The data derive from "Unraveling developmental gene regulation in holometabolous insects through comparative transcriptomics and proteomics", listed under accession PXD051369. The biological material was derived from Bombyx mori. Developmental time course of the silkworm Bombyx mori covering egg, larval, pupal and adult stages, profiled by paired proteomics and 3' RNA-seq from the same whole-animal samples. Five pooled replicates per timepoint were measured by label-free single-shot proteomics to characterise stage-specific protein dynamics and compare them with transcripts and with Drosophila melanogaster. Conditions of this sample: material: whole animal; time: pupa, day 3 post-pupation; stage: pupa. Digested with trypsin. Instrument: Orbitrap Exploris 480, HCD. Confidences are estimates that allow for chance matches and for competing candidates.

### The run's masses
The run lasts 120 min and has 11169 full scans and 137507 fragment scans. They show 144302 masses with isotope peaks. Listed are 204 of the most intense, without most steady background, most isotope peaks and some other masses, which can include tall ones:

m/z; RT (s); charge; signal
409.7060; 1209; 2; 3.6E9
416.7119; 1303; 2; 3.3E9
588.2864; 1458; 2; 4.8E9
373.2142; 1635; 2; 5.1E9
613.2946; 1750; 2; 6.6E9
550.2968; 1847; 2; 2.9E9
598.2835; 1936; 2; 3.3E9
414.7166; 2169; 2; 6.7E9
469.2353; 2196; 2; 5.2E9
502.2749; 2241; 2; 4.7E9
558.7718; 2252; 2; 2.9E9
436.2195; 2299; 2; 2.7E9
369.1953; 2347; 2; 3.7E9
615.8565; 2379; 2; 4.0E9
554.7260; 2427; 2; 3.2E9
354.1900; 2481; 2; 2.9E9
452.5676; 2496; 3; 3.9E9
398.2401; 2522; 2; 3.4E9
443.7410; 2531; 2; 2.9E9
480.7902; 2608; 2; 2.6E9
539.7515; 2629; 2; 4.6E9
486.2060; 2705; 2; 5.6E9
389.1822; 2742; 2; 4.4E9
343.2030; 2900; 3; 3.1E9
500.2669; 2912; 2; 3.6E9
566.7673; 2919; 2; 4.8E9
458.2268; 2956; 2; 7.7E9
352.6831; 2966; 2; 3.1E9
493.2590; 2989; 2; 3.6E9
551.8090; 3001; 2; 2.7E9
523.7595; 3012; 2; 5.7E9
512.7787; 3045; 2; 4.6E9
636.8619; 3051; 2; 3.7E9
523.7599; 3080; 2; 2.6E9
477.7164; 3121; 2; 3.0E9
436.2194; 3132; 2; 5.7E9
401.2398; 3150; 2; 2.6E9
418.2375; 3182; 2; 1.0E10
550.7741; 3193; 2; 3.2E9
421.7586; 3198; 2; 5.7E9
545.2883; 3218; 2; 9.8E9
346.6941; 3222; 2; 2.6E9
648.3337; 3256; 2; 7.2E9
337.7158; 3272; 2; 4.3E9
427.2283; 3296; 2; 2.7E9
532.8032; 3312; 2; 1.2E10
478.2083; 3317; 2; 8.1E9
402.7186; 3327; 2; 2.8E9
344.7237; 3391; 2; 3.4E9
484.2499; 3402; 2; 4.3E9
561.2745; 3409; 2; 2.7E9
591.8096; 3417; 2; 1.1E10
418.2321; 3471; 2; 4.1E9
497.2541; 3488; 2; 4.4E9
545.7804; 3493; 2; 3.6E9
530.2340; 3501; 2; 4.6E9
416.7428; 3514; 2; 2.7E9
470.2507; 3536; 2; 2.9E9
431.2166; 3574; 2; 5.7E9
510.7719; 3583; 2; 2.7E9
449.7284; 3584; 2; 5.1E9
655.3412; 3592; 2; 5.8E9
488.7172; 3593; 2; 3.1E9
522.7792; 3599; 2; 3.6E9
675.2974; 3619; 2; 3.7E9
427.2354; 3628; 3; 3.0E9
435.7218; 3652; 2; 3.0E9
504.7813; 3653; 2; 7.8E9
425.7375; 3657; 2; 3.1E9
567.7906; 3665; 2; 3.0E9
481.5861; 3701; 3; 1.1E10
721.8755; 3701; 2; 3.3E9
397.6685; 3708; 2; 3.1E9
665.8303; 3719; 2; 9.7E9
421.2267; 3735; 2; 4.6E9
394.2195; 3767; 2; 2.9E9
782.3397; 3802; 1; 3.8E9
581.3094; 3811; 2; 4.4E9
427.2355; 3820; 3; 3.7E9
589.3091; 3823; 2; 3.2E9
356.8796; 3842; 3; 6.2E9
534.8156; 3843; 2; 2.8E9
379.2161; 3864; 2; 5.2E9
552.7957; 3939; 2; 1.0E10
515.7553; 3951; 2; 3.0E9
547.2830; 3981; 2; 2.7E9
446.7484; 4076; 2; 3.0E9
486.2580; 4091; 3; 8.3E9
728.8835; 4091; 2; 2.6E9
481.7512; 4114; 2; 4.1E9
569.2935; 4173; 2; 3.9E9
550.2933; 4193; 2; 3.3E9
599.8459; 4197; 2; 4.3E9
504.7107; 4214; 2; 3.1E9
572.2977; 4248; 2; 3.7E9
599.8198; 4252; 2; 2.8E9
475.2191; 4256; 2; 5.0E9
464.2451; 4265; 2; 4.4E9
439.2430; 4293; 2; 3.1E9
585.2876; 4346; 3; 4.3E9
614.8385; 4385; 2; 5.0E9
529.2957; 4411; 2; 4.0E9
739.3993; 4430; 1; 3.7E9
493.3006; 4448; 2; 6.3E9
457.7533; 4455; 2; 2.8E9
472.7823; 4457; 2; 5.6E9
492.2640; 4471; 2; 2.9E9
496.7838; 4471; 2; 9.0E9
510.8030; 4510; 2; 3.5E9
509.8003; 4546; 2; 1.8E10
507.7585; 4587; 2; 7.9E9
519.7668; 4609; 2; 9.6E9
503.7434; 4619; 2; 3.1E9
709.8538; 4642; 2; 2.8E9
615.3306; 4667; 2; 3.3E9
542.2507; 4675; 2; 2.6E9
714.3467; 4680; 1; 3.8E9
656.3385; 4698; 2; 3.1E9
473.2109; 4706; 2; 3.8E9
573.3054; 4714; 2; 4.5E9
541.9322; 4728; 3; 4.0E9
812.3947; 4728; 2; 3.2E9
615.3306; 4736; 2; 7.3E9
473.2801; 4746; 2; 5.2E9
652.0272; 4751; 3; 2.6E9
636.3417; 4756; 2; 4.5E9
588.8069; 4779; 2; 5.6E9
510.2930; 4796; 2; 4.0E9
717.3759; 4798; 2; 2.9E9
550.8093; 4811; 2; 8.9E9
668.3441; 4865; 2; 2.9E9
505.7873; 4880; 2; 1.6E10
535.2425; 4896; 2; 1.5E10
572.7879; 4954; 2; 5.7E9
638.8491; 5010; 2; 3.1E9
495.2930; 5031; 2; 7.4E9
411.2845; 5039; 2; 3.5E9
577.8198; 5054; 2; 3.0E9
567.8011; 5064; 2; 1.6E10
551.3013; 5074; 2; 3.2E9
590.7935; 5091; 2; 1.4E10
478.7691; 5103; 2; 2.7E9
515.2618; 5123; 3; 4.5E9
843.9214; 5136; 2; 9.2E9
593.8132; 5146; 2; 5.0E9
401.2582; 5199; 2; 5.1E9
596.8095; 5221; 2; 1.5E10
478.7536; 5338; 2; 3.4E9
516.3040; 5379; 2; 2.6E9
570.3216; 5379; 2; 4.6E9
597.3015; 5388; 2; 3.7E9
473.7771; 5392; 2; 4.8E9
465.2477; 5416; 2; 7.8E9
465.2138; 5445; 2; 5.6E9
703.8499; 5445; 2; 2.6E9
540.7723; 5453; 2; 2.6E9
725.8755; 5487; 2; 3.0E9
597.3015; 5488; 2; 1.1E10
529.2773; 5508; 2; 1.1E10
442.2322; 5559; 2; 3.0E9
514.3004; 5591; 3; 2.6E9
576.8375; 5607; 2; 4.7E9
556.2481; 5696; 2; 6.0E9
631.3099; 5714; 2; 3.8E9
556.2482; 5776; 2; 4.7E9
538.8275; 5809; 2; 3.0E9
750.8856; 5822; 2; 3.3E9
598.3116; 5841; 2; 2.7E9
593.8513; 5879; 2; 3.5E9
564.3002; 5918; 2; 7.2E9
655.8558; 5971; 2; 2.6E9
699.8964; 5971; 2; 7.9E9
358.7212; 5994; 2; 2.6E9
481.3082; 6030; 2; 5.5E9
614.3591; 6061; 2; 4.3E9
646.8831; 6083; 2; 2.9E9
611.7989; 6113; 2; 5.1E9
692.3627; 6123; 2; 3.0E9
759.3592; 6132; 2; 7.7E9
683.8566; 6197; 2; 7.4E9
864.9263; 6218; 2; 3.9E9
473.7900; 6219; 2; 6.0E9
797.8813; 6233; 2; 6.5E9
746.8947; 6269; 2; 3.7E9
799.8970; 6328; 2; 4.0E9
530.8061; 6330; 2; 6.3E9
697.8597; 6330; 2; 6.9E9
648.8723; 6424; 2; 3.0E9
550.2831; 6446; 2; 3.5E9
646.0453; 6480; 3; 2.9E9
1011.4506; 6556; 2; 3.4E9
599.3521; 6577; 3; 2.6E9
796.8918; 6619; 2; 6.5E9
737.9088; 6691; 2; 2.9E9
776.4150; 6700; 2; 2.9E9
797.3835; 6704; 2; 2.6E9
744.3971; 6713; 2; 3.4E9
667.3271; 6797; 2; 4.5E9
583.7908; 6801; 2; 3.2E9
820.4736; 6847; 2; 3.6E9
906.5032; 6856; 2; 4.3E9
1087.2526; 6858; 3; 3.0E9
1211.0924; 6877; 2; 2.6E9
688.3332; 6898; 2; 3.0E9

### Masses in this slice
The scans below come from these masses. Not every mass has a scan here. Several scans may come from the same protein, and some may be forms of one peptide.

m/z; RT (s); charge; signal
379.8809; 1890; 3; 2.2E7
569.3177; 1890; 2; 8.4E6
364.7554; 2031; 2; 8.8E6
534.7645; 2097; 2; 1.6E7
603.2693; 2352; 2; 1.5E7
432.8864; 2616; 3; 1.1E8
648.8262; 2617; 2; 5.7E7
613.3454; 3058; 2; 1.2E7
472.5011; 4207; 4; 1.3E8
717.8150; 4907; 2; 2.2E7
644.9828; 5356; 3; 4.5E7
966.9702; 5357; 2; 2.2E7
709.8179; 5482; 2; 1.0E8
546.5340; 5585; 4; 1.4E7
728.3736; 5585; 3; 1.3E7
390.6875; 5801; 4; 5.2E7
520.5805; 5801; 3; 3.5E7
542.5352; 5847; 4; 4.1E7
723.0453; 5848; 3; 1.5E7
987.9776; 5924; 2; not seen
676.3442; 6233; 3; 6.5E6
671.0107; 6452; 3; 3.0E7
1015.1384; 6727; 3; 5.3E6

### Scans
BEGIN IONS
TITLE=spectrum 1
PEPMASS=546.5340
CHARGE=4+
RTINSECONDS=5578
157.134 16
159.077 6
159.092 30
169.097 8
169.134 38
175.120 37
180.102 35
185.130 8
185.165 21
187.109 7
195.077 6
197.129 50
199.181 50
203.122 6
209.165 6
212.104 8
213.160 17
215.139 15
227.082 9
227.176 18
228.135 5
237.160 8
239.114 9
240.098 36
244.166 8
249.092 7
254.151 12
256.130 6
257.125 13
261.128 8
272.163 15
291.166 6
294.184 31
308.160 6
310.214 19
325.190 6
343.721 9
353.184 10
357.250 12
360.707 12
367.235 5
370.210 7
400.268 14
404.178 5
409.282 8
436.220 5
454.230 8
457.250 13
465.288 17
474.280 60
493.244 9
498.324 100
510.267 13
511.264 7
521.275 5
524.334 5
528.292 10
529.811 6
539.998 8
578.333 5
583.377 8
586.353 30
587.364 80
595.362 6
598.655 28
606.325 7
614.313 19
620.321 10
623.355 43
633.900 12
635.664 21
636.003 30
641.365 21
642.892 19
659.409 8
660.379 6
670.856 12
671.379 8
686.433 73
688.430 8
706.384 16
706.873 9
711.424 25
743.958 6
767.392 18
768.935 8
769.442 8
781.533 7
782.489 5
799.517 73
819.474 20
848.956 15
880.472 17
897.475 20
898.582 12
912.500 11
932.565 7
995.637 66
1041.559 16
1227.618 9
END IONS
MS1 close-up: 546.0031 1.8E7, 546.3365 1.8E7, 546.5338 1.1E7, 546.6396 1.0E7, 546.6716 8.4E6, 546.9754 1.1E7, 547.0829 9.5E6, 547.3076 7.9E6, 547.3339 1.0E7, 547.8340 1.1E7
Labelled peaks:
y1 +R: 175.120
y5: 688.430
y7^2 +IQ: 465.288
y8^2 +E: 529.811
y9^2 +L: 586.353
y10^2 +I: 642.892
y11^2 +H: 711.424
y12^2 +D: 768.935
y13^2 +C[+57.0215]: 848.956
y14^2 +P: 897.475
y14^3: 598.655
b2 +LM[+15.9949]: 261.128
y4-NH3: 524.334
y10-H2O^2: 633.900
b2-CH4SO: 197.129
y12^2+i: 769.442
Match: LM[+15.9949]EPC[+57.0215]DHILEIQFPLRR
Conf.: 90%
From: glutamate dehydrogenase [NAD(P)(+)] (692939, Q2F5R4)
Likely also present: QQLTGIPVLVLGNKR (3+), giving b2 257.125, b3 370.210, y4 474.280, y5 587.364, b6 641.365, y6 686.433, y7 799.517, y8 898.582, y9 995.637

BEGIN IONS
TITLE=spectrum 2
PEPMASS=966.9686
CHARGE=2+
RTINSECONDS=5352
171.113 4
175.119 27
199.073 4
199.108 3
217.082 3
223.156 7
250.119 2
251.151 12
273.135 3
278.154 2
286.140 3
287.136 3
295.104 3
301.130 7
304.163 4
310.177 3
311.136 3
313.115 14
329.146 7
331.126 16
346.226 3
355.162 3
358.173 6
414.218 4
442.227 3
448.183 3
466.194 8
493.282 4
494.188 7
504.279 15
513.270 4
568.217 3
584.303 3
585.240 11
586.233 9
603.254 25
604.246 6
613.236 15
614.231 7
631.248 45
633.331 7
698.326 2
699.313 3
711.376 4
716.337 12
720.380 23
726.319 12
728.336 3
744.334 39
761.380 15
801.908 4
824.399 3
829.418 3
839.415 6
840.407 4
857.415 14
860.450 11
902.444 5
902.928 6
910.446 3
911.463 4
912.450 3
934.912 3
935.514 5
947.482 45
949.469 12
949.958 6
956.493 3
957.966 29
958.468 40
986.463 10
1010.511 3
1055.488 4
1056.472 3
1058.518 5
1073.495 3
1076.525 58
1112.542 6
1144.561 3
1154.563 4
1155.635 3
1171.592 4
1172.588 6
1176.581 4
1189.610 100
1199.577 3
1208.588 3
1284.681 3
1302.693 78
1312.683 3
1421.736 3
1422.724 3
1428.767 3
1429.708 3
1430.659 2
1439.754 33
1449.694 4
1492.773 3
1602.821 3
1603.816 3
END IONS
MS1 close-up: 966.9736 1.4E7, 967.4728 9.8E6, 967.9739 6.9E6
Labelled peaks:
y1 +R: 175.119
y2 +E: 304.163
y4 +SL: 504.279
y6 +QE: 761.380
y7 +V: 860.450
y8 +S: 947.482
y9 +E: 1076.525
y10 +L: 1189.610
y11 +L: 1302.693
y12 +H: 1439.754
y12^2: 720.380
y13 +Y: 1602.821
y13^2: 801.908
y15^2 +SN: 902.444
b2 +ES: 217.082
b3 +N: 331.126
b4 +Y: 494.188
b5 +H: 631.248
b6 +L: 744.334
b7 +L: 857.415
b8 +E: 986.463
b9 +S: 1073.495
y2-NH3: 287.136
y9-H2O: 1058.518
y10-H2O: 1171.592
y10-NH3: 1172.588
y11-H2O: 1284.681
y12-H2O: 1421.736
y12-NH3: 1422.724
y12-H2O^2: 711.376
b2-H2O: 199.073
b3-H2O: 313.115
b5-H2O: 613.236
b6-H2O: 726.319
b9-H2O: 1055.488
b9-NH3: 1056.472
a4: 466.194
a5: 603.254
a6: 716.337
a7: 829.418
a8: 958.468
precursor-H2O^2: 957.966
internal HL-CO: 223.156
internal HL: 251.151
internal YH-CO: 273.135
internal YH: 301.130
internal YHL: 414.218
internal HLLE: 493.282
y13+i: 1603.816
Match: ESNYHLLESVQESLER
Conf.: 99%
From: glutamate dehydrogenase [NAD(P)(+)] (692939, Q2F5R4)

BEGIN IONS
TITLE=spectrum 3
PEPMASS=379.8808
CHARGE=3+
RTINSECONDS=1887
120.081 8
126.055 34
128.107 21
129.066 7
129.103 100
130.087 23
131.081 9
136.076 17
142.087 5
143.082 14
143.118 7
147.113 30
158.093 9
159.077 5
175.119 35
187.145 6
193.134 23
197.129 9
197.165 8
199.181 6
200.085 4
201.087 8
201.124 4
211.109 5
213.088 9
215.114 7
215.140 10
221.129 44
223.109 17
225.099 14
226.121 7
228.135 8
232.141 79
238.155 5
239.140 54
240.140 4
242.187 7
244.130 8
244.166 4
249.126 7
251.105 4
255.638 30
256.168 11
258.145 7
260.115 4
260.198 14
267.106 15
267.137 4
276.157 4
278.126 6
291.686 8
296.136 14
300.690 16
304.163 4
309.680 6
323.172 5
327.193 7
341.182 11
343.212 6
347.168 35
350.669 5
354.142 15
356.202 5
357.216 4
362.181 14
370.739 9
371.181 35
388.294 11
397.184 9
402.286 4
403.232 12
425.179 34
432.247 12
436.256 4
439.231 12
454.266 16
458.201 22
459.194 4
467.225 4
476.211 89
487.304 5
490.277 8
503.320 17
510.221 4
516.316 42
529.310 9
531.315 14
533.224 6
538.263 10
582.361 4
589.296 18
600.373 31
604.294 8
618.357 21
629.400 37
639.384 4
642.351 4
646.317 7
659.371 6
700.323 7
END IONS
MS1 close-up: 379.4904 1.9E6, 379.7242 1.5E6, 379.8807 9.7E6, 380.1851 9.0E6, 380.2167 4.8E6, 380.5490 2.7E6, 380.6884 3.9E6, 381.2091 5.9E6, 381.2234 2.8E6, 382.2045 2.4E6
Labelled peaks:
y1 +K: 147.113
y2 +L: 260.198
y3 +K: 388.294
y4 +D: 503.320
y5 +P: 600.373
y5^2: 300.690
y8^3 +HEI: 327.193
y9^3 +S: 356.202
b2 +AS: 159.077
b3 +H: 296.136
b4 +E: 425.179
b5 +I: 538.263
y1-H2O: 129.103
y1-NH3: 130.087
y2-H2O: 242.187
y5-H2O: 582.361
y5-H2O^2: 291.686
b3-H2O: 278.126
a2: 131.081
a4: 397.184
Match: ASHEIPDKLK
Conf.: 99%
From: glutamate dehydrogenase [NAD(P)(+)] (692939, Q2F5R4)

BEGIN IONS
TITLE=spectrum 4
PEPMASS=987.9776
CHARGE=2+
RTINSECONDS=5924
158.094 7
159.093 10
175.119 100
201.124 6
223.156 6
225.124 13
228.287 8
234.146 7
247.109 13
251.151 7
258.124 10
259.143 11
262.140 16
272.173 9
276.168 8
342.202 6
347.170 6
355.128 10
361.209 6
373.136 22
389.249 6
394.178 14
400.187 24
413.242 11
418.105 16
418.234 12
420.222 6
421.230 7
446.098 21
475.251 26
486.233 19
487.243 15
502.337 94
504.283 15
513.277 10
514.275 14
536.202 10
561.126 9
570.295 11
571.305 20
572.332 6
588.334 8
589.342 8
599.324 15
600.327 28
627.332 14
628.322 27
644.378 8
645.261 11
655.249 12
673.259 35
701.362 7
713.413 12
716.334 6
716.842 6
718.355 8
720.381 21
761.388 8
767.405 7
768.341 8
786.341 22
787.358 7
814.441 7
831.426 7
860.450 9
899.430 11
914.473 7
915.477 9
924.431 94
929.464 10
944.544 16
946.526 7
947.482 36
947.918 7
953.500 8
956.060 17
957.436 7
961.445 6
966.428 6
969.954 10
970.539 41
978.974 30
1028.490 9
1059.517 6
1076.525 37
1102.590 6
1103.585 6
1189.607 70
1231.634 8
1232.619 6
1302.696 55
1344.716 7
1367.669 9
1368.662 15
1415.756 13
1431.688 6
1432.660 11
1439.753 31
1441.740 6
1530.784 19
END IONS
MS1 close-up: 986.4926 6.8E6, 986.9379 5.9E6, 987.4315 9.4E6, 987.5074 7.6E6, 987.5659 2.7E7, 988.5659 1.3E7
Relative to scan 2, this peptide measures about 42.02 Da heavier. The peaks in common include that scan's y6, y7, y8, y9, y10, y11, y12 and y12^2. Moved by the same mass: that scan's b3 to 373.136, b4 to 536.202, b5 to 673.259, b6 to 786.341, b7 to 899.430.
Labelled peaks:
y1 +R: 175.119
y4 +SLE: 504.283
y6 +QE: 761.388
y7 +V: 860.450
y8 +S: 947.482
y9 +E: 1076.525
y10 +L: 1189.607
y11 +L: 1302.696
y12 +H: 1439.753
y12^2: 720.381
b3 +[+42.0106]-ESN: 373.136
b4 +Y: 536.202
b5 +H: 673.259
b6 +L: 786.341
b7 +L: 899.430
y1-NH3: 158.094
y8-H2O: 929.464
b3-H2O: 355.128
b5-H2O: 655.249
a5: 645.261
precursor-H2O^2: 978.974
Match: [+42.0106]-ESNYHLLESVQESLER
Conf.: 80%
From: glutamate dehydrogenase [NAD(P)(+)] (692939, Q2F5R4), if the peptide is right

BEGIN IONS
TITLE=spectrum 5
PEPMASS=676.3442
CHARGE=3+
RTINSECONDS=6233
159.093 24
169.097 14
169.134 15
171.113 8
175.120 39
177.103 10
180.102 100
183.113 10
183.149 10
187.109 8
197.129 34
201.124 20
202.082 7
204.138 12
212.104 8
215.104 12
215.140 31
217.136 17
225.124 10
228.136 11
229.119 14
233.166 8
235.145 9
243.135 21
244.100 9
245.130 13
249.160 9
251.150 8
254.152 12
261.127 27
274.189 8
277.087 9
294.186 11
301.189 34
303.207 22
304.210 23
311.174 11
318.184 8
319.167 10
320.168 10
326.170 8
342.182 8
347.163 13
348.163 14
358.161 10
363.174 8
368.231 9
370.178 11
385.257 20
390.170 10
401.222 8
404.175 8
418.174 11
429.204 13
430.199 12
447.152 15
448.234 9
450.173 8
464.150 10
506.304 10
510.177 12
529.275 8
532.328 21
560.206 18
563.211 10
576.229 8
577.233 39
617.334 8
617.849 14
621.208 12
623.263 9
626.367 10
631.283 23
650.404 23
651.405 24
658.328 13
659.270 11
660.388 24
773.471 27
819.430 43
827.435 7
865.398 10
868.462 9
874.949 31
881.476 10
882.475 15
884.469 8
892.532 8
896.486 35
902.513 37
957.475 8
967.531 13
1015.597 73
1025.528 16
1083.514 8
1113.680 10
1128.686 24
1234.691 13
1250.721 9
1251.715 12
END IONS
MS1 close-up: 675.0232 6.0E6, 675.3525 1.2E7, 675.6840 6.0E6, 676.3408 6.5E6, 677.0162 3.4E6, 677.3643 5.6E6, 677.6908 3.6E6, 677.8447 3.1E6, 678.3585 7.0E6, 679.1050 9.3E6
Relative to scan 1, this peptide measures about 156.10 Da lighter. The peaks in common include scan 1's b2 and y1. Shifted by that mass, divided by the ion's charge: scan 1's y5 to 532.328 (y4 here), y14^2 to 819.430 (y13^2 here).
Labelled peaks:
y1 +R: 175.120
y3 +PL: 385.257
y4 +F: 532.328
y5 +Q: 660.388
y6 +I: 773.471
y7 +E: 902.513
y8 +L: 1015.597
y9 +I: 1128.686
y13^2: 819.430
y15^2 +M[+15.9949]E: 957.475
b2 +LM[+15.9949]: 261.127
b3 +E: 390.170
b7^2: 450.173
y3-NH3: 368.231
y14-H2O^2: 874.949
b2-CH4SO: 197.129
b3-CH4SO: 326.170
internal PC[+57.0215]DH: 510.177
internal PC[+57.0215]DHI: 623.263
Match: LM[+15.9949]EPC[+57.0215]DHILEIQFPLR
Conf.: 99%
From: glutamate dehydrogenase [NAD(P)(+)] (692939, Q2F5R4)

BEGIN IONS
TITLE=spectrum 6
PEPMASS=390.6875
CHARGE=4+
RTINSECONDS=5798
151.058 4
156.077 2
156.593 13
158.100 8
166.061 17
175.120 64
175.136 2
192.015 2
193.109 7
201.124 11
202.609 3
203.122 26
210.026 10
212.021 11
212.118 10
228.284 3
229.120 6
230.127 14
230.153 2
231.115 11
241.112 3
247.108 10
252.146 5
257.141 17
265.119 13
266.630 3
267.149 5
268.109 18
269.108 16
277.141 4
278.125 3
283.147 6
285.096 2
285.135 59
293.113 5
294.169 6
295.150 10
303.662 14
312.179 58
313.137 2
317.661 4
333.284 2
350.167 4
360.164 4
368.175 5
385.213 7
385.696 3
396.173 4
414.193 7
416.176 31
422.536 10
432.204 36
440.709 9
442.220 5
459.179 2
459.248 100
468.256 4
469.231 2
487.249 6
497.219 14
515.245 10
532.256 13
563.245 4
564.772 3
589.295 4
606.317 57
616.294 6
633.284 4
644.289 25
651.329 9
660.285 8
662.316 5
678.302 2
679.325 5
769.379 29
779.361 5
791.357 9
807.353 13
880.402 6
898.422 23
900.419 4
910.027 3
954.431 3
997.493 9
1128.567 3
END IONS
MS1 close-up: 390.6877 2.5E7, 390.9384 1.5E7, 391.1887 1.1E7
Labelled peaks:
y1 +R: 175.120
y2 +H: 312.179
y2^2: 156.593
y3 +F: 459.248
y3^2: 230.127
y4 +F: 606.317
y4^2: 303.662
y5 +Y: 769.379
y6 +E: 898.422
y7 +V: 997.493
y8^2 +M: 564.772
y9^3 +H: 422.536
b3 +FFH: 432.204
b4 +M: 563.245
b5 +V: 662.316
b6 +E: 791.357
y2-H2O: 294.169
y2-NH3: 295.150
y3-NH3: 442.220
y4-NH3: 589.295
y6-H2O^2: 440.709
b3-H2O: 414.193
a2: 267.149
internal VE-CO: 201.124
internal MV-CO: 203.122
internal VE: 229.120
internal MV: 231.115
internal HM-CO: 241.112
internal FH-CO: 257.141
internal EY-CO: 265.119
internal HM: 269.108
internal FH: 285.135
internal EY: 293.113
internal HMV: 368.175
internal FHM: 416.176
internal HMVE: 497.219
internal FHMV: 515.245
Match: FFHMVEYFFHR
Conf.: 99%
From: glutamate dehydrogenase [NAD(P)(+)] (692939, Q2F5R4)

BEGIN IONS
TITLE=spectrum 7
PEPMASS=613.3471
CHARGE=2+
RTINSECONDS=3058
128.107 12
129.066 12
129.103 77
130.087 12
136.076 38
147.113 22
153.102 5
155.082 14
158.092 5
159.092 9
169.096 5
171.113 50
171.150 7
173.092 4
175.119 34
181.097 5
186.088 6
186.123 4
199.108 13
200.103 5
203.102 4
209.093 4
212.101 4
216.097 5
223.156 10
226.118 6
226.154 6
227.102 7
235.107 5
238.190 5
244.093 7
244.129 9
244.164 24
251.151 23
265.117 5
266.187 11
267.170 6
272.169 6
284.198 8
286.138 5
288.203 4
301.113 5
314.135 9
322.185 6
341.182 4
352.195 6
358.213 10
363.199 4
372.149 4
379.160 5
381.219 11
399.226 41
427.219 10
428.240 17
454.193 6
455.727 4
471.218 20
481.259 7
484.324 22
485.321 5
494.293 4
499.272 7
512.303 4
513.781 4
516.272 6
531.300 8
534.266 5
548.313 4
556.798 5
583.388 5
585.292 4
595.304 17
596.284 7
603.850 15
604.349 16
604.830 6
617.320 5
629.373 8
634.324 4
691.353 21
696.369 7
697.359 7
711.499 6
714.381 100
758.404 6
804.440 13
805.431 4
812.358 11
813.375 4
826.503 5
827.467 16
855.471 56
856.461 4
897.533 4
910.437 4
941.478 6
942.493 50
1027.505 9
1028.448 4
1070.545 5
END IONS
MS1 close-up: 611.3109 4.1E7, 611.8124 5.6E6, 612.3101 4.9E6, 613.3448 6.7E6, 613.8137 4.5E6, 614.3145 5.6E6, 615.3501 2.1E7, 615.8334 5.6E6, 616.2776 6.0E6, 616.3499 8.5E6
Labelled peaks:
y1 +K: 147.113
y2 +P: 244.164
y3 +N: 358.213
y5 +SA: 516.272
y6 +T: 617.320
y7 +P: 714.381
y8 +I: 827.467
y9 +D: 942.493
b2 +[+42.0106]-LK: 284.198
b3 +D: 399.226
b4 +I: 512.303
y1-H2O: 129.103
y1-NH3: 130.087
y2-H2O: 226.154
y3-NH3: 341.182
y7-H2O: 696.369
y7-NH3: 697.359
b2-H2O: 266.187
b2-NH3: 267.170
b3-H2O: 381.219
b4-H2O: 494.293
a1: 128.107
precursor-H2O^2: 604.349
precursor-NH3^2: 604.830
internal PTS: 286.138
internal DIPT: 427.219
internal PTSAN: 471.218
Match: [+42.0106]-LKDIPTSANPK
Conf.: 75%
Not ruled out: LK[+42.0106]DIPTSANPK (10%)
From: glutamate dehydrogenase [NAD(P)(+)] (692939, Q2F5R4)

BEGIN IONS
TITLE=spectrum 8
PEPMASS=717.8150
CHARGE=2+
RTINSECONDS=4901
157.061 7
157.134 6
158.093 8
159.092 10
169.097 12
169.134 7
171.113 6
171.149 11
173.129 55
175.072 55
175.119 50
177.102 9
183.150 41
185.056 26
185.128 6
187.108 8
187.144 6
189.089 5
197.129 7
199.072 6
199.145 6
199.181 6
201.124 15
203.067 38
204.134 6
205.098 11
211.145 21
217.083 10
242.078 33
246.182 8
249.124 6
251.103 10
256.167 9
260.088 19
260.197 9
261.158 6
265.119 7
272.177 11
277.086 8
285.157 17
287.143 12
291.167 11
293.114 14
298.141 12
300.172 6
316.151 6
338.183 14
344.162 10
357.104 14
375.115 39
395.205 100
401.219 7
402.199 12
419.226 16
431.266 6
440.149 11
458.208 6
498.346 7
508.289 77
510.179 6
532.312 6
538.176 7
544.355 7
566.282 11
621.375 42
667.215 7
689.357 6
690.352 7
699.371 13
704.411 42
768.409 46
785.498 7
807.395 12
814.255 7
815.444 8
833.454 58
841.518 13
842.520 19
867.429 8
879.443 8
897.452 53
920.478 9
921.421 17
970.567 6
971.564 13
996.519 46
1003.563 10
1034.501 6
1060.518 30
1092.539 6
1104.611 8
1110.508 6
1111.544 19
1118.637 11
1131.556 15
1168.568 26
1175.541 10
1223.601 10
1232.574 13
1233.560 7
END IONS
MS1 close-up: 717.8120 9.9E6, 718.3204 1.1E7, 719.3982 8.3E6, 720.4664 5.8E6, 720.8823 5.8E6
Labelled peaks:
y1 +R: 175.119
y2 +Y: 338.183
y3 +G: 395.205
y4 +L: 508.289
y5 +I: 621.375
y6 +M[+15.9949]: 768.409
y7 +E: 897.452
y8 +Y: 1060.518
y9 +D: 1175.541
y10 +G: 1232.574
b2 +DS: 203.067
b3 +G: 260.088
b4 +D: 375.115
b5 +Y: 538.176
b7 +EM[+15.9949]: 814.255
y1-NH3: 158.093
y6-CH4SO: 704.411
y7-CH4SO: 833.454
y7-H2O: 879.443
y8-CH4SO: 996.519
y9-CH4SO: 1111.544
y10-CH4SO: 1168.568
b2-H2O: 185.056
b3-H2O: 242.078
b4-H2O: 357.104
a2: 175.072
internal LG: 171.113
internal YE-CO: 265.119
internal EM[+15.9949]: 277.086
internal YE: 293.114
internal YEM[+15.9949]: 440.149
Match: DSGDYEM[+15.9949]ILGYR
Conf.: 99%
From: glutamate dehydrogenase [NAD(P)(+)] (692939, Q2F5R4)

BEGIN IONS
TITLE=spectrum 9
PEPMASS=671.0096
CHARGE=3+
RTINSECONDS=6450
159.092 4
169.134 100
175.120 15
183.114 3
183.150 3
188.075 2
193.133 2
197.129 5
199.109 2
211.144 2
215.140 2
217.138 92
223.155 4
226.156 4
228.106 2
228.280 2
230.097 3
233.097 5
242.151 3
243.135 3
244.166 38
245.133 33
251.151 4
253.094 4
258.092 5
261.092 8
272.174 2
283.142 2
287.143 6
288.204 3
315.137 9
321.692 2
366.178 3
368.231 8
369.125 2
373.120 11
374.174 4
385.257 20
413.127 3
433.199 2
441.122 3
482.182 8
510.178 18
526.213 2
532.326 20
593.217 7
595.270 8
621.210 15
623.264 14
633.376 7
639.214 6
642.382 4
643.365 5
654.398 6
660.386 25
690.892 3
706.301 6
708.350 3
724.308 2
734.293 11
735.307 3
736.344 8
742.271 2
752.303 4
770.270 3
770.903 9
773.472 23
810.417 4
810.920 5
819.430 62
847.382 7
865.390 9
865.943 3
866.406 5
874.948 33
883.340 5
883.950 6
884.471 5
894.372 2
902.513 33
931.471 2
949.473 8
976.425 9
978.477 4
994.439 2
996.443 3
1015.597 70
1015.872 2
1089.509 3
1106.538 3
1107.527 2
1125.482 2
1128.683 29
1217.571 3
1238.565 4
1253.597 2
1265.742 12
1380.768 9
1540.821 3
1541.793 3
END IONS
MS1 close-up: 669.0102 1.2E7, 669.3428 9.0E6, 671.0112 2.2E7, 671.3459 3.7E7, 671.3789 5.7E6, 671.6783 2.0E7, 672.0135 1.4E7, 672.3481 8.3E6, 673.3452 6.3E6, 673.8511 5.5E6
Compared with scan 5, the neutral mass is about 16.00 Da lighter. The peaks in common include scan 5's y3, y4, y5, y6, y7, y8, y9 and y13^2. Shifted by that mass, divided by the ion's charge: that scan's b3 to 374.174, y15^2 to 949.473.
Labelled peaks:
y1 +R: 175.120
y2 +L: 288.204
y3 +P: 385.257
y3^2: 193.133
y4 +F: 532.326
y5 +Q: 660.386
y6 +I: 773.472
y7 +E: 902.513
y8 +L: 1015.597
y9 +I: 1128.683
y10 +H: 1265.742
y10^2: 633.376
y11 +D: 1380.768
y11^2: 690.892
y12^2 +C[+57.0215]: 770.903
y13^2 +P: 819.430
y14^2 +E: 883.950
y15^2 +M: 949.473
b2 +LM: 245.133
b3 +E: 374.174
b7: 883.340
b10 +ILE: 1238.565
y3-NH3: 368.231
y5-NH3: 643.365
y13-H2O^2: 810.417
y13-NH3^2: 810.920
y14-H2O^2: 874.948
a2: 217.138
internal PL-CO: 183.150
internal PL: 211.144
internal LE-CO: 215.140
internal HI-CO: 223.155
internal PC[+57.0215]-CO: 230.097
internal ME-CO: 233.097
internal IQ: 242.151
internal LE: 243.135
internal HI: 251.151
internal DH: 253.094
internal PC[+57.0215]: 258.092
internal ME: 261.092
internal DHI: 366.178
internal PC[+57.0215]D: 373.120
internal C[+57.0215]DH: 413.127
internal PC[+57.0215]DH: 510.178
internal C[+57.0215]DHI: 526.213
internal PC[+57.0215]DHI: 623.264
internal PC[+57.0215]DHIL: 736.344
Match: LMEPC[+57.0215]DHILEIQFPLR
Conf.: 99%
From: glutamate dehydrogenase [NAD(P)(+)] (692939, Q2F5R4)

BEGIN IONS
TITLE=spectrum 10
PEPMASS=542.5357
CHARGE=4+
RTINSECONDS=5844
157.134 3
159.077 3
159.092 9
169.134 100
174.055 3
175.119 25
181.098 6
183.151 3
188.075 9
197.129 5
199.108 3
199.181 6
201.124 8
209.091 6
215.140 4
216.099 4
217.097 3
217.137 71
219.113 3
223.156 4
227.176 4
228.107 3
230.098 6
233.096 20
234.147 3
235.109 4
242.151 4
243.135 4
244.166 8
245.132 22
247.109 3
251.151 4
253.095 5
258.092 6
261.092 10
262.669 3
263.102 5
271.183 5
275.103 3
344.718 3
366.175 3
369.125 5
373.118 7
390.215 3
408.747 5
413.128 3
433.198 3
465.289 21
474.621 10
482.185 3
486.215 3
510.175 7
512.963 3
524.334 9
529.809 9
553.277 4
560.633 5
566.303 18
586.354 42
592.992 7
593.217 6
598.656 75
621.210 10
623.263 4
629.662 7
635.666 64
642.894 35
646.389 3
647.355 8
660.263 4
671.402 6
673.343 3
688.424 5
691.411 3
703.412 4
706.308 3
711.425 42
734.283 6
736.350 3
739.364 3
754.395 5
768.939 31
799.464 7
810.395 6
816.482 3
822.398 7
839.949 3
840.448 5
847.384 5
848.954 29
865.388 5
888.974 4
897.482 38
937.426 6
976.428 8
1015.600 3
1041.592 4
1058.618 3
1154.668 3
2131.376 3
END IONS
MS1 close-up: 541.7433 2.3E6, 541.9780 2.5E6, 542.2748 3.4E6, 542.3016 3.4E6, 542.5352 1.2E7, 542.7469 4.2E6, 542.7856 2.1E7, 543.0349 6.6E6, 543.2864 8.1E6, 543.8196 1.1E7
Relative to scan 1, the neutral mass is about 15.99 Da lighter. Recurring here: scan 1's y8^2, y9^2, y10^2, y11^2, y12^2, y13^2, y14^2 and y14^3. Shifted by that mass: that scan's b2 to 245.132.
Labelled peaks:
y1 +R: 175.119
y4^2 +PLR: 271.183
y5 +F: 688.424
y5^2: 344.718
y6 +Q: 816.482
y6^2: 408.747
y7^2 +I: 465.289
y8 +E: 1058.618
y8^2: 529.809
y9^2 +L: 586.354
y10^2 +I: 642.894
y11^2 +H: 711.425
y11^3: 474.621
y12^2 +D: 768.939
y12^3: 512.963
y13^2 +C[+57.0215]: 848.954
y13^3: 566.303
y14^2 +P: 897.482
y14^3: 598.656
b2 +LM: 245.132
y4-NH3: 524.334
y4-NH3^2: 262.669
y5-NH3: 671.402
y6-NH3: 799.464
y8-NH3: 1041.592
y9-NH3: 1154.668
y13-H2O^2: 839.949
y13-NH3^2: 840.448
y14-NH3^2: 888.974
a2: 217.137
internal IL-CO: 199.181
internal LE-CO: 215.140
internal HI-CO: 223.156
internal IL: 227.176
internal PC[+57.0215]-CO: 230.098
internal ME-CO: 233.096
internal IQ: 242.151
internal LE: 243.135
internal HI: 251.151
internal DH: 253.095
internal PC[+57.0215]: 258.092
internal ME: 261.092
internal DHI: 366.175
internal PC[+57.0215]D: 373.118
internal C[+57.0215]DH: 413.128
internal PC[+57.0215]DH: 510.175
internal PC[+57.0215]DHI: 623.263
internal PC[+57.0215]DHIL: 736.350
Match: LMEPC[+57.0215]DHILEIQFPLRR
Conf.: 99%
From: glutamate dehydrogenase [NAD(P)(+)] (692939, Q2F5R4)

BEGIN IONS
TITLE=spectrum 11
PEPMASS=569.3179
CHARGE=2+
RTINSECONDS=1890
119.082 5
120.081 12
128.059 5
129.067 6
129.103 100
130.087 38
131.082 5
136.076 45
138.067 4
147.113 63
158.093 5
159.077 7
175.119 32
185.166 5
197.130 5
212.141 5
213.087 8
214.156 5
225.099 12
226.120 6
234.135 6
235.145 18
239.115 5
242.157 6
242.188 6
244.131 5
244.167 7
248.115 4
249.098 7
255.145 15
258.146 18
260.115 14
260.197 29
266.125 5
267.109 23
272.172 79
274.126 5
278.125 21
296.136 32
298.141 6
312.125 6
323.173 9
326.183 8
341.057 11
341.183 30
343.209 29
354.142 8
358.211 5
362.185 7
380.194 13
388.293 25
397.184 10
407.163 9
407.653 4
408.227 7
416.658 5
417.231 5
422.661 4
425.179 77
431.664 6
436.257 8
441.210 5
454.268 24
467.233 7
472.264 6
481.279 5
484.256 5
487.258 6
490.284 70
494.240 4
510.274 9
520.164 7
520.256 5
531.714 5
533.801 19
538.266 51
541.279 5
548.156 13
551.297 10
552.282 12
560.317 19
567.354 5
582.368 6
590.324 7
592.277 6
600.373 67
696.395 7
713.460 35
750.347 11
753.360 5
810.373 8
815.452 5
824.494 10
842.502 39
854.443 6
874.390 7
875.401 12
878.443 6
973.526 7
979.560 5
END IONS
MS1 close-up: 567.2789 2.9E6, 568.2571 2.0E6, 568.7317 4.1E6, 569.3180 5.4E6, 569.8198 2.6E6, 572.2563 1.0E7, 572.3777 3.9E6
The same neutral mass as scan 3, at another charge and at about the same time. Recurring here: scan 3's b2, b3, b4, b5, y1, y2, y3 and y5.
Labelled peaks:
y1 +K: 147.113
y2 +L: 260.197
y3 +K: 388.293
y5 +PD: 600.373
y6 +I: 713.460
y7 +E: 842.502
y8 +H: 979.560
y8^2: 490.284
y9^2 +S: 533.801
b2 +AS: 159.077
b3 +H: 296.136
b4 +E: 425.179
b5 +I: 538.266
b7 +PD: 750.347
b8 +K: 878.443
y1-H2O: 129.103
y1-NH3: 130.087
y2-H2O: 242.188
y5-H2O: 582.368
y7-H2O: 824.494
y8-H2O^2: 481.279
b3-H2O: 278.125
b5-H2O: 520.256
b9-H2O^2: 487.258
a2: 131.082
a4: 397.184
precursor-H2O^2: 560.317
internal PD: 213.087
internal SH: 225.099
internal HE-CO: 239.115
internal DK: 244.131
internal HE-H2O: 249.098
internal HE: 267.109
internal PDK: 341.183
internal SHE: 354.142
internal HEI-H2O: 362.185
internal HEI: 380.194
internal IPDK: 454.268
Match: ASHEIPDKLK
Conf.: 99%
From: glutamate dehydrogenase [NAD(P)(+)] (692939, Q2F5R4)

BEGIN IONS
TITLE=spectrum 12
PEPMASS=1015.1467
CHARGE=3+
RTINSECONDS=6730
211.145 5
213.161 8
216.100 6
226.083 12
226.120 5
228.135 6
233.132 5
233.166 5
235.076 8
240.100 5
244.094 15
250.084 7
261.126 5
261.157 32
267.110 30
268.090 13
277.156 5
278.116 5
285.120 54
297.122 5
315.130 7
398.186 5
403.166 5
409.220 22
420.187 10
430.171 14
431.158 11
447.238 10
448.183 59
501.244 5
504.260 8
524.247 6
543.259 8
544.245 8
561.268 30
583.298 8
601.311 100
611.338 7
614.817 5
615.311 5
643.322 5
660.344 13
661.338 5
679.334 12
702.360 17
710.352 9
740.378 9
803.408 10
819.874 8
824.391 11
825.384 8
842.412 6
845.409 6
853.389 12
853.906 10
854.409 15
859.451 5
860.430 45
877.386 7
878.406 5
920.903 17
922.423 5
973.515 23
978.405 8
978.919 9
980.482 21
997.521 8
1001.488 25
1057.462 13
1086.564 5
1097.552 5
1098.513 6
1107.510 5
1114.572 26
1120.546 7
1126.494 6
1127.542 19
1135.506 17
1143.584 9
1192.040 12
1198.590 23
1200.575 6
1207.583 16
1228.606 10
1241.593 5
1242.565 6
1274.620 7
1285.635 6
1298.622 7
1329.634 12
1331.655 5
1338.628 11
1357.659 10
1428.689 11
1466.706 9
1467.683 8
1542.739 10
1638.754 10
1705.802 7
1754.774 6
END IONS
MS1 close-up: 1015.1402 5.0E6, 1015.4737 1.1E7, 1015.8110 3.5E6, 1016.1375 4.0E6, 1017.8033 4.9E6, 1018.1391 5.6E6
Labelled peaks:
y3 +GGK: 261.157
y4 +W: 447.238
y5 +G: 504.260
y6 +P: 601.311
y7 +T: 702.360
y8 +T: 803.408
y9 +G: 860.430
y10 +I: 973.515
y11 +M[+15.9949]: 1120.546
y12 +S: 1207.583
y13 +M: 1338.628
b6: 611.338
b7 +E: 740.378
b9 +NF: 1001.488
b9^2: 501.244
b10 +I: 1114.572
b11 +N: 1228.606
b11^2: 614.817
b12 +E: 1357.659
b12^2: 679.334
b13 +A: 1428.689
b14 +N: 1542.739
b15 +Y: 1705.802
y9-H2O: 842.412
y12-CH4SO: 1143.584
y13-CH4SO: 1274.620
b10-NH3: 1097.552
internal NEA-H2O: 297.122
internal NEA: 315.130
internal PGWG: 398.186
Match: GVFHGLENFINEANYMSM[+15.9949]IGTTPGWGGK
Conf.: 99%
From: glutamate dehydrogenase [NAD(P)(+)] (692939, Q2F5R4)

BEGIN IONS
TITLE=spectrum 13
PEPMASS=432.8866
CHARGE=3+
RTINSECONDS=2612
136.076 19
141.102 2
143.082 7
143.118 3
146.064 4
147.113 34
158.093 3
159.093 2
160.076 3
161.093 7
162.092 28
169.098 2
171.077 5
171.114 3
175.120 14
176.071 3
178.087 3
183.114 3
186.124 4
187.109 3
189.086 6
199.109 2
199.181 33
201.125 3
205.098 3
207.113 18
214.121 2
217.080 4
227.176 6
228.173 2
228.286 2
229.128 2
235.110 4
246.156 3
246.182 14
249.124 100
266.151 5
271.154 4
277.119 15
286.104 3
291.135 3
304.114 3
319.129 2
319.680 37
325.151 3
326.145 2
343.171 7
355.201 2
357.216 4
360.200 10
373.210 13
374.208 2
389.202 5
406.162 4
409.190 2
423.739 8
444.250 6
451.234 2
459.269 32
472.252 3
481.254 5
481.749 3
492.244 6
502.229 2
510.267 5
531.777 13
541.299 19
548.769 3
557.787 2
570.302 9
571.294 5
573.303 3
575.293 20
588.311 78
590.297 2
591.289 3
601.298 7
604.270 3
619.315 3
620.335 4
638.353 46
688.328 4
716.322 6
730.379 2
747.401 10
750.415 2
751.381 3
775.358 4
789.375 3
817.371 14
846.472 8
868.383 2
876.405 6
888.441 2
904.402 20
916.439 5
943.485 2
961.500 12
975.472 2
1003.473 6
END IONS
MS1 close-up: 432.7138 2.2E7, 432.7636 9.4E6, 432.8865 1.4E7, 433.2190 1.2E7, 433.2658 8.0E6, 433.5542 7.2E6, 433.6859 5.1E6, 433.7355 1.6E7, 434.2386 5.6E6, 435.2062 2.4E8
Labelled peaks:
y1 +K: 147.113
y2 +V: 246.182
y6: 747.401
y6^2: 374.208
y7 +V: 846.472
y7^2: 423.739
y8 +D: 961.500
y8^2: 481.254
y9^2 +T: 531.777
y10^2 +S: 575.293
b2 +FS: 235.110
y2-H2O: 228.173
y3-H2O: 357.216
y6-NH3: 730.379
y8-H2O: 943.485
y8-H2O^2: 472.252
a2: 207.113
internal STD-H2O: 286.104
internal STD: 304.114
internal TRDE: 502.229
Match: FSTDVTRDEVK
Conf.: 99%
From: glutamate dehydrogenase [NAD(P)(+)] (692939, Q2F5R4)

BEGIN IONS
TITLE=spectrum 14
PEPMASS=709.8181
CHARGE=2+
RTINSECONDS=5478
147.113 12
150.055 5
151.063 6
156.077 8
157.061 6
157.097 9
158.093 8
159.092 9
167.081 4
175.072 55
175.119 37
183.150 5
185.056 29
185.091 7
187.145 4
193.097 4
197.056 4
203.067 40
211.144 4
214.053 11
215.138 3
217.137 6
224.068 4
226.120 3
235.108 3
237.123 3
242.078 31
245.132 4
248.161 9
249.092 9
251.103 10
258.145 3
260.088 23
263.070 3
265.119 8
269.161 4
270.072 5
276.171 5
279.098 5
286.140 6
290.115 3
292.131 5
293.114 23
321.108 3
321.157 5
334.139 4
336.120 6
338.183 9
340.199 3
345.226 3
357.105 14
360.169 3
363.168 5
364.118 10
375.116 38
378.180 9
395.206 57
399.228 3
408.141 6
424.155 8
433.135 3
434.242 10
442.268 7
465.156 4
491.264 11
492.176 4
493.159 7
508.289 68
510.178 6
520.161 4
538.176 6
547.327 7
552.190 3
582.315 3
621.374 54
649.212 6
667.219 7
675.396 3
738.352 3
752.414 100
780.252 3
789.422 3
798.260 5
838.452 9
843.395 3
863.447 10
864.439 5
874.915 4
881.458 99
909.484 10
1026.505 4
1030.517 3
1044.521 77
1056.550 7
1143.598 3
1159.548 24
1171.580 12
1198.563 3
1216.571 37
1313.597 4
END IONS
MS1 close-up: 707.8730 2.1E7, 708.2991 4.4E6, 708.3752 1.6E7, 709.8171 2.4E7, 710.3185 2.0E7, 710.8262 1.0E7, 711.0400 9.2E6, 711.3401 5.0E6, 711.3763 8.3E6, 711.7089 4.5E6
Relative to scan 8, the neutral mass is about 15.99 Da lighter. Shared peaks include that scan's b3, b4, b5, y1, y2, y3, y4 and y5. Moved by the same mass: that scan's b7 to 798.260, y6 to 752.414, y7 to 881.458, y8 to 1044.521, y9 to 1159.548.
Labelled peaks:
y1 +R: 175.119
y2 +Y: 338.183
y3 +G: 395.206
y4 +L: 508.289
y5 +I: 621.374
y6 +M: 752.414
y7 +E: 881.458
y8 +Y: 1044.521
y9 +D: 1159.548
y10 +G: 1216.571
b2 +DS: 203.067
b3 +G: 260.088
b4 +D: 375.116
b5 +Y: 538.176
b6 +E: 667.219
b7 +M: 798.260
y1-NH3: 158.093
y2-NH3: 321.157
y3-NH3: 378.180
y4-NH3: 491.264
y7-H2O: 863.447
y8-H2O: 1026.505
y10-H2O: 1198.563
b2-H2O: 185.056
b3-H2O: 242.078
b4-H2O: 357.105
b6-H2O: 649.212
b7-H2O: 780.252
a2: 175.072
internal MI-CO: 217.137
internal MI: 245.132
internal DY-CO: 251.103
internal YE-CO: 265.119
internal DY: 279.098
internal YE: 293.114
internal GDY: 336.120
internal DYE: 408.141
internal YEM: 424.155
Match: DSGDYEMILGYR
Conf.: 99%
From: glutamate dehydrogenase [NAD(P)(+)] (692939, Q2F5R4)

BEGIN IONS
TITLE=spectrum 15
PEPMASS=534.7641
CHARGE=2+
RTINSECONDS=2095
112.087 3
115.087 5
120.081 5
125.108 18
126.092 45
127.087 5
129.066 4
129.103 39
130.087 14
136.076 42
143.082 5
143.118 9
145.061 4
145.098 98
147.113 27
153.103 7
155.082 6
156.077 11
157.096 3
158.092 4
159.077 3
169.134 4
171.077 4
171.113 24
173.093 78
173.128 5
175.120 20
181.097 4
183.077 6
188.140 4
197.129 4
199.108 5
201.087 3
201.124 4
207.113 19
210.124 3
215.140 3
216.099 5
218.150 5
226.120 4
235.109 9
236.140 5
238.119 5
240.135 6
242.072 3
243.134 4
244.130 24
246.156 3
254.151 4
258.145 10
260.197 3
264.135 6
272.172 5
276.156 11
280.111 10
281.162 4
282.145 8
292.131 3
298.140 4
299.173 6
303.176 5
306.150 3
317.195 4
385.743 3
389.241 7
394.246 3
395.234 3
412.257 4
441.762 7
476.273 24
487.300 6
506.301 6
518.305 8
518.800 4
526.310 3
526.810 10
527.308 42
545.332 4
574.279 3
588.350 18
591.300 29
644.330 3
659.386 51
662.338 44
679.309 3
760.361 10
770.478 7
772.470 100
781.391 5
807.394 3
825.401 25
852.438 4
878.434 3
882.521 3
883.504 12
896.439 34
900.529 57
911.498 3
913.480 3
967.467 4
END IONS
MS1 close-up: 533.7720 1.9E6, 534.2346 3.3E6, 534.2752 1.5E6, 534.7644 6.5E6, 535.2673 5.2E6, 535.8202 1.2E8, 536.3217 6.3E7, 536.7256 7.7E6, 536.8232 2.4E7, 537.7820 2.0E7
Labelled peaks:
y1 +K: 147.113
y2 +E: 276.156
y3 +I: 389.241
y4 +S: 476.273
y5 +N[+0.9840]: 591.300
y6 +A: 662.338
y7 +Y: 825.401
y8 +A: 896.439
y9 +A: 967.467
b2 +TA: 173.093
b3 +A: 244.130
y1-H2O: 129.103
y1-NH3: 130.087
y2-H2O: 258.145
y5-NH3: 574.279
y6-H2O: 644.330
y7-H2O: 807.394
y8-H2O: 878.434
b2-H2O: 155.082
b3-H2O: 226.120
a2: 145.098
Y immonium: 136.076
Match: TAAYAN[+0.9840]SIEK
Conf.: 99%
From: glutamate dehydrogenase [NAD(P)(+)] (692939, Q2F5R4)

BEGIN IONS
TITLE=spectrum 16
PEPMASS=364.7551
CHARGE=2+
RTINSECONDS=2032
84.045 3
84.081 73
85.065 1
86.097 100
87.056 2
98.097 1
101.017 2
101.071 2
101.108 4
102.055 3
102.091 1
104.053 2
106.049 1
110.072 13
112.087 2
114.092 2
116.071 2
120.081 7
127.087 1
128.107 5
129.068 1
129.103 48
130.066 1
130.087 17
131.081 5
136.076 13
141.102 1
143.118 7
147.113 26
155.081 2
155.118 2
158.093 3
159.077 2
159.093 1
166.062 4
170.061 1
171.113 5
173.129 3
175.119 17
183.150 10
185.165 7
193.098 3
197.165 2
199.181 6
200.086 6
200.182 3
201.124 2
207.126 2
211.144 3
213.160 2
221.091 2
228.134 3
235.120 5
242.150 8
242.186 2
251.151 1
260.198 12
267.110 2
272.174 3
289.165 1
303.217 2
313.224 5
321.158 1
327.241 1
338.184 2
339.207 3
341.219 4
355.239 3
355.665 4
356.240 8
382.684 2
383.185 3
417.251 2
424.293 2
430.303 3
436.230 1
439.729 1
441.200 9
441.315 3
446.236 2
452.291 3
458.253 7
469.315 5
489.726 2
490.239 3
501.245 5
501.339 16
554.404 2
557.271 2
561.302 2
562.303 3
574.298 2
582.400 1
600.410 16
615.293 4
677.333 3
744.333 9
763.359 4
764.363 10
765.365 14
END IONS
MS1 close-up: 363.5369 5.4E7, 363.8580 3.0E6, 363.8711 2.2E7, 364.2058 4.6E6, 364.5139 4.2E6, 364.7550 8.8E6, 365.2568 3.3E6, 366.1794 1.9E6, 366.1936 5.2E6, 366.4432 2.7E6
Labelled peaks:
y1 +K: 147.113
y2 +L: 260.198
y4 +GI: 430.303
y5 +A: 501.339
y6 +V: 600.410
b5: 469.315
b6 +L: 582.400
y1-H2O: 129.103
y1-NH3: 130.087
y2-H2O: 242.186
b2-NH3: 211.144
b4-NH3: 339.207
b5-NH3: 452.291
a1: 101.108
a6: 554.404
precursor-NH3^2: 356.240
internal VAG: 228.134
internal AGI: 242.150
internal VAGI: 341.219
K-NH3 immonium: 84.081
L/I immonium: 86.097
Match: KVAGILK
Conf.: 99%
From: glutamate dehydrogenase [NAD(P)(+)] (692939, Q2F5R4)

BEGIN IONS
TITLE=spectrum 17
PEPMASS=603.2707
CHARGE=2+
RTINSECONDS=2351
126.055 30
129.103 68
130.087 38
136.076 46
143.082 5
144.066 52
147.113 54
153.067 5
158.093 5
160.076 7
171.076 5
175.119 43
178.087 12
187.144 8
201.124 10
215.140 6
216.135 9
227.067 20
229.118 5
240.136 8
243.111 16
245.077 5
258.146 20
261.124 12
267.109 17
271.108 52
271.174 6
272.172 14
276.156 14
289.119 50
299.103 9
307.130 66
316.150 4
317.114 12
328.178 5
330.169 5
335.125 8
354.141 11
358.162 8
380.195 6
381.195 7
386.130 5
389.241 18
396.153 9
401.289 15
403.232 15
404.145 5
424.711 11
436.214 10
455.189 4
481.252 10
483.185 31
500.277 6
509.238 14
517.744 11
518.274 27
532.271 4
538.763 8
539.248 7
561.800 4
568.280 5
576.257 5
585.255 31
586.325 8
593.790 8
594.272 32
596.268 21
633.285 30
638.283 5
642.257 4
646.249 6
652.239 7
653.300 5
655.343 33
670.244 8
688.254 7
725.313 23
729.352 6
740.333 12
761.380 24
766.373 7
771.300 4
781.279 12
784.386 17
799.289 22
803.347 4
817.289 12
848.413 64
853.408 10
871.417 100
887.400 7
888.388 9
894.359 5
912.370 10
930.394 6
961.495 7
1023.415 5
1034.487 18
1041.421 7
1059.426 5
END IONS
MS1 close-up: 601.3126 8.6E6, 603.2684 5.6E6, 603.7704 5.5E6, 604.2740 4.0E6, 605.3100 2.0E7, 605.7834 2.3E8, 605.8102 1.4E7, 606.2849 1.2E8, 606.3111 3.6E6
Labelled peaks:
y1 +K: 147.113
y2 +E: 276.156
y3 +L: 389.241
y5 +HE: 655.343
y5^2: 328.178
y6 +E: 784.386
y7 +S: 871.417
y7^2: 436.214
y8 +Y: 1034.487
y8^2: 517.744
b2 +[+42.0106]-EY: 335.125
b5 +SEH: 688.254
b7 +EL: 930.394
b8 +E: 1059.426
y1-H2O: 129.103
y1-NH3: 130.087
y2-H2O: 258.146
y4-H2O: 500.277
y6-H2O: 766.373
y7-H2O: 853.408
y8-NH3^2: 509.238
b2-H2O: 317.114
b3-H2O: 404.145
b5-H2O: 670.244
b6-H2O: 799.289
b7-H2O: 912.370
b8-H2O: 1041.421
a1: 144.066
a2: 307.130
precursor-H2O^2: 594.272
internal EH: 267.109
internal SEH: 354.141
internal HEL: 380.195
internal EHE: 396.153
internal SEHE: 483.185
Y immonium: 136.076
Match: [+42.0106]-EYSEHELEK
Conf.: 80%
From: glutamate dehydrogenase [NAD(P)(+)] (692939, Q2F5R4), if the peptide is right

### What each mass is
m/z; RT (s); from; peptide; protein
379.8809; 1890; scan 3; ASHEIPDKLK; glutamate dehydrogenase [NAD(P)(+)] (Q2F5R4)
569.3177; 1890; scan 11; ASHEIPDKLK; glutamate dehydrogenase [NAD(P)(+)] (Q2F5R4)
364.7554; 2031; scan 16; KVAGILK; glutamate dehydrogenase [NAD(P)(+)] (Q2F5R4)
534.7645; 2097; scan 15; TAAYAN[+0.9840]SIEK; glutamate dehydrogenase [NAD(P)(+)] (Q2F5R4)
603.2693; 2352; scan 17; [+42.0106]-EYSEHELEK (uncertain); glutamate dehydrogenase [NAD(P)(+)] (Q2F5R4), if the peptide is right
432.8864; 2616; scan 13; FSTDVTRDEVK; glutamate dehydrogenase [NAD(P)(+)] (Q2F5R4)
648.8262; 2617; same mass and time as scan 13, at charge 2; FSTDVTRDEVK; glutamate dehydrogenase [NAD(P)(+)] (Q2F5R4)
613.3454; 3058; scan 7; [+42.0106]-LKDIPTSANPK (site uncertain); glutamate dehydrogenase [NAD(P)(+)] (Q2F5R4)
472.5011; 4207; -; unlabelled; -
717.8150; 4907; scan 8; DSGDYEM[+15.9949]ILGYR; glutamate dehydrogenase [NAD(P)(+)] (Q2F5R4)
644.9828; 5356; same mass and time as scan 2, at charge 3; ESNYHLLESVQESLER; glutamate dehydrogenase [NAD(P)(+)] (Q2F5R4)
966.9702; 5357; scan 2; ESNYHLLESVQESLER; glutamate dehydrogenase [NAD(P)(+)] (Q2F5R4)
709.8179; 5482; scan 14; DSGDYEMILGYR; glutamate dehydrogenase [NAD(P)(+)] (Q2F5R4)
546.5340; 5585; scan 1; LM[+15.9949]EPC[+57.0215]DHILEIQFPLRR; glutamate dehydrogenase [NAD(P)(+)] (Q2F5R4)
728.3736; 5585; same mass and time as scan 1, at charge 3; LM[+15.9949]EPC[+57.0215]DHILEIQFPLRR; glutamate dehydrogenase [NAD(P)(+)] (Q2F5R4)
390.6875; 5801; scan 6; FFHMVEYFFHR; glutamate dehydrogenase [NAD(P)(+)] (Q2F5R4)
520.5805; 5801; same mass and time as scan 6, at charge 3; FFHMVEYFFHR; glutamate dehydrogenase [NAD(P)(+)] (Q2F5R4)
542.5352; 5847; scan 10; LMEPC[+57.0215]DHILEIQFPLRR; glutamate dehydrogenase [NAD(P)(+)] (Q2F5R4)
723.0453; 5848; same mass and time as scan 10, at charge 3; LMEPC[+57.0215]DHILEIQFPLRR; glutamate dehydrogenase [NAD(P)(+)] (Q2F5R4)
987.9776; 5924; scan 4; [+42.0106]-ESNYHLLESVQESLER (uncertain); glutamate dehydrogenase [NAD(P)(+)] (Q2F5R4), if the peptide is right
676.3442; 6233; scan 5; LM[+15.9949]EPC[+57.0215]DHILEIQFPLR; glutamate dehydrogenase [NAD(P)(+)] (Q2F5R4)
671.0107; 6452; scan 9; LMEPC[+57.0215]DHILEIQFPLR; glutamate dehydrogenase [NAD(P)(+)] (Q2F5R4)
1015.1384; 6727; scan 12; GVFHGLENFINEANYMSM[+15.9949]IGTTPGWGGK; glutamate dehydrogenase [NAD(P)(+)] (Q2F5R4)

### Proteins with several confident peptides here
- Scans 1, 2, 3, 5, 6, 7, 8, 9, 10, 11, 12, 13, 14, 15 and 16: 11 peptides of glutamate dehydrogenase [NAD(P)(+)] (692939, Q2F5R4). These scans cover residues 43-72, 97-132, 148-158, 271-298, 458-473 and 533-542 of its 554 residues. Scans 4 and 17 may belong here too.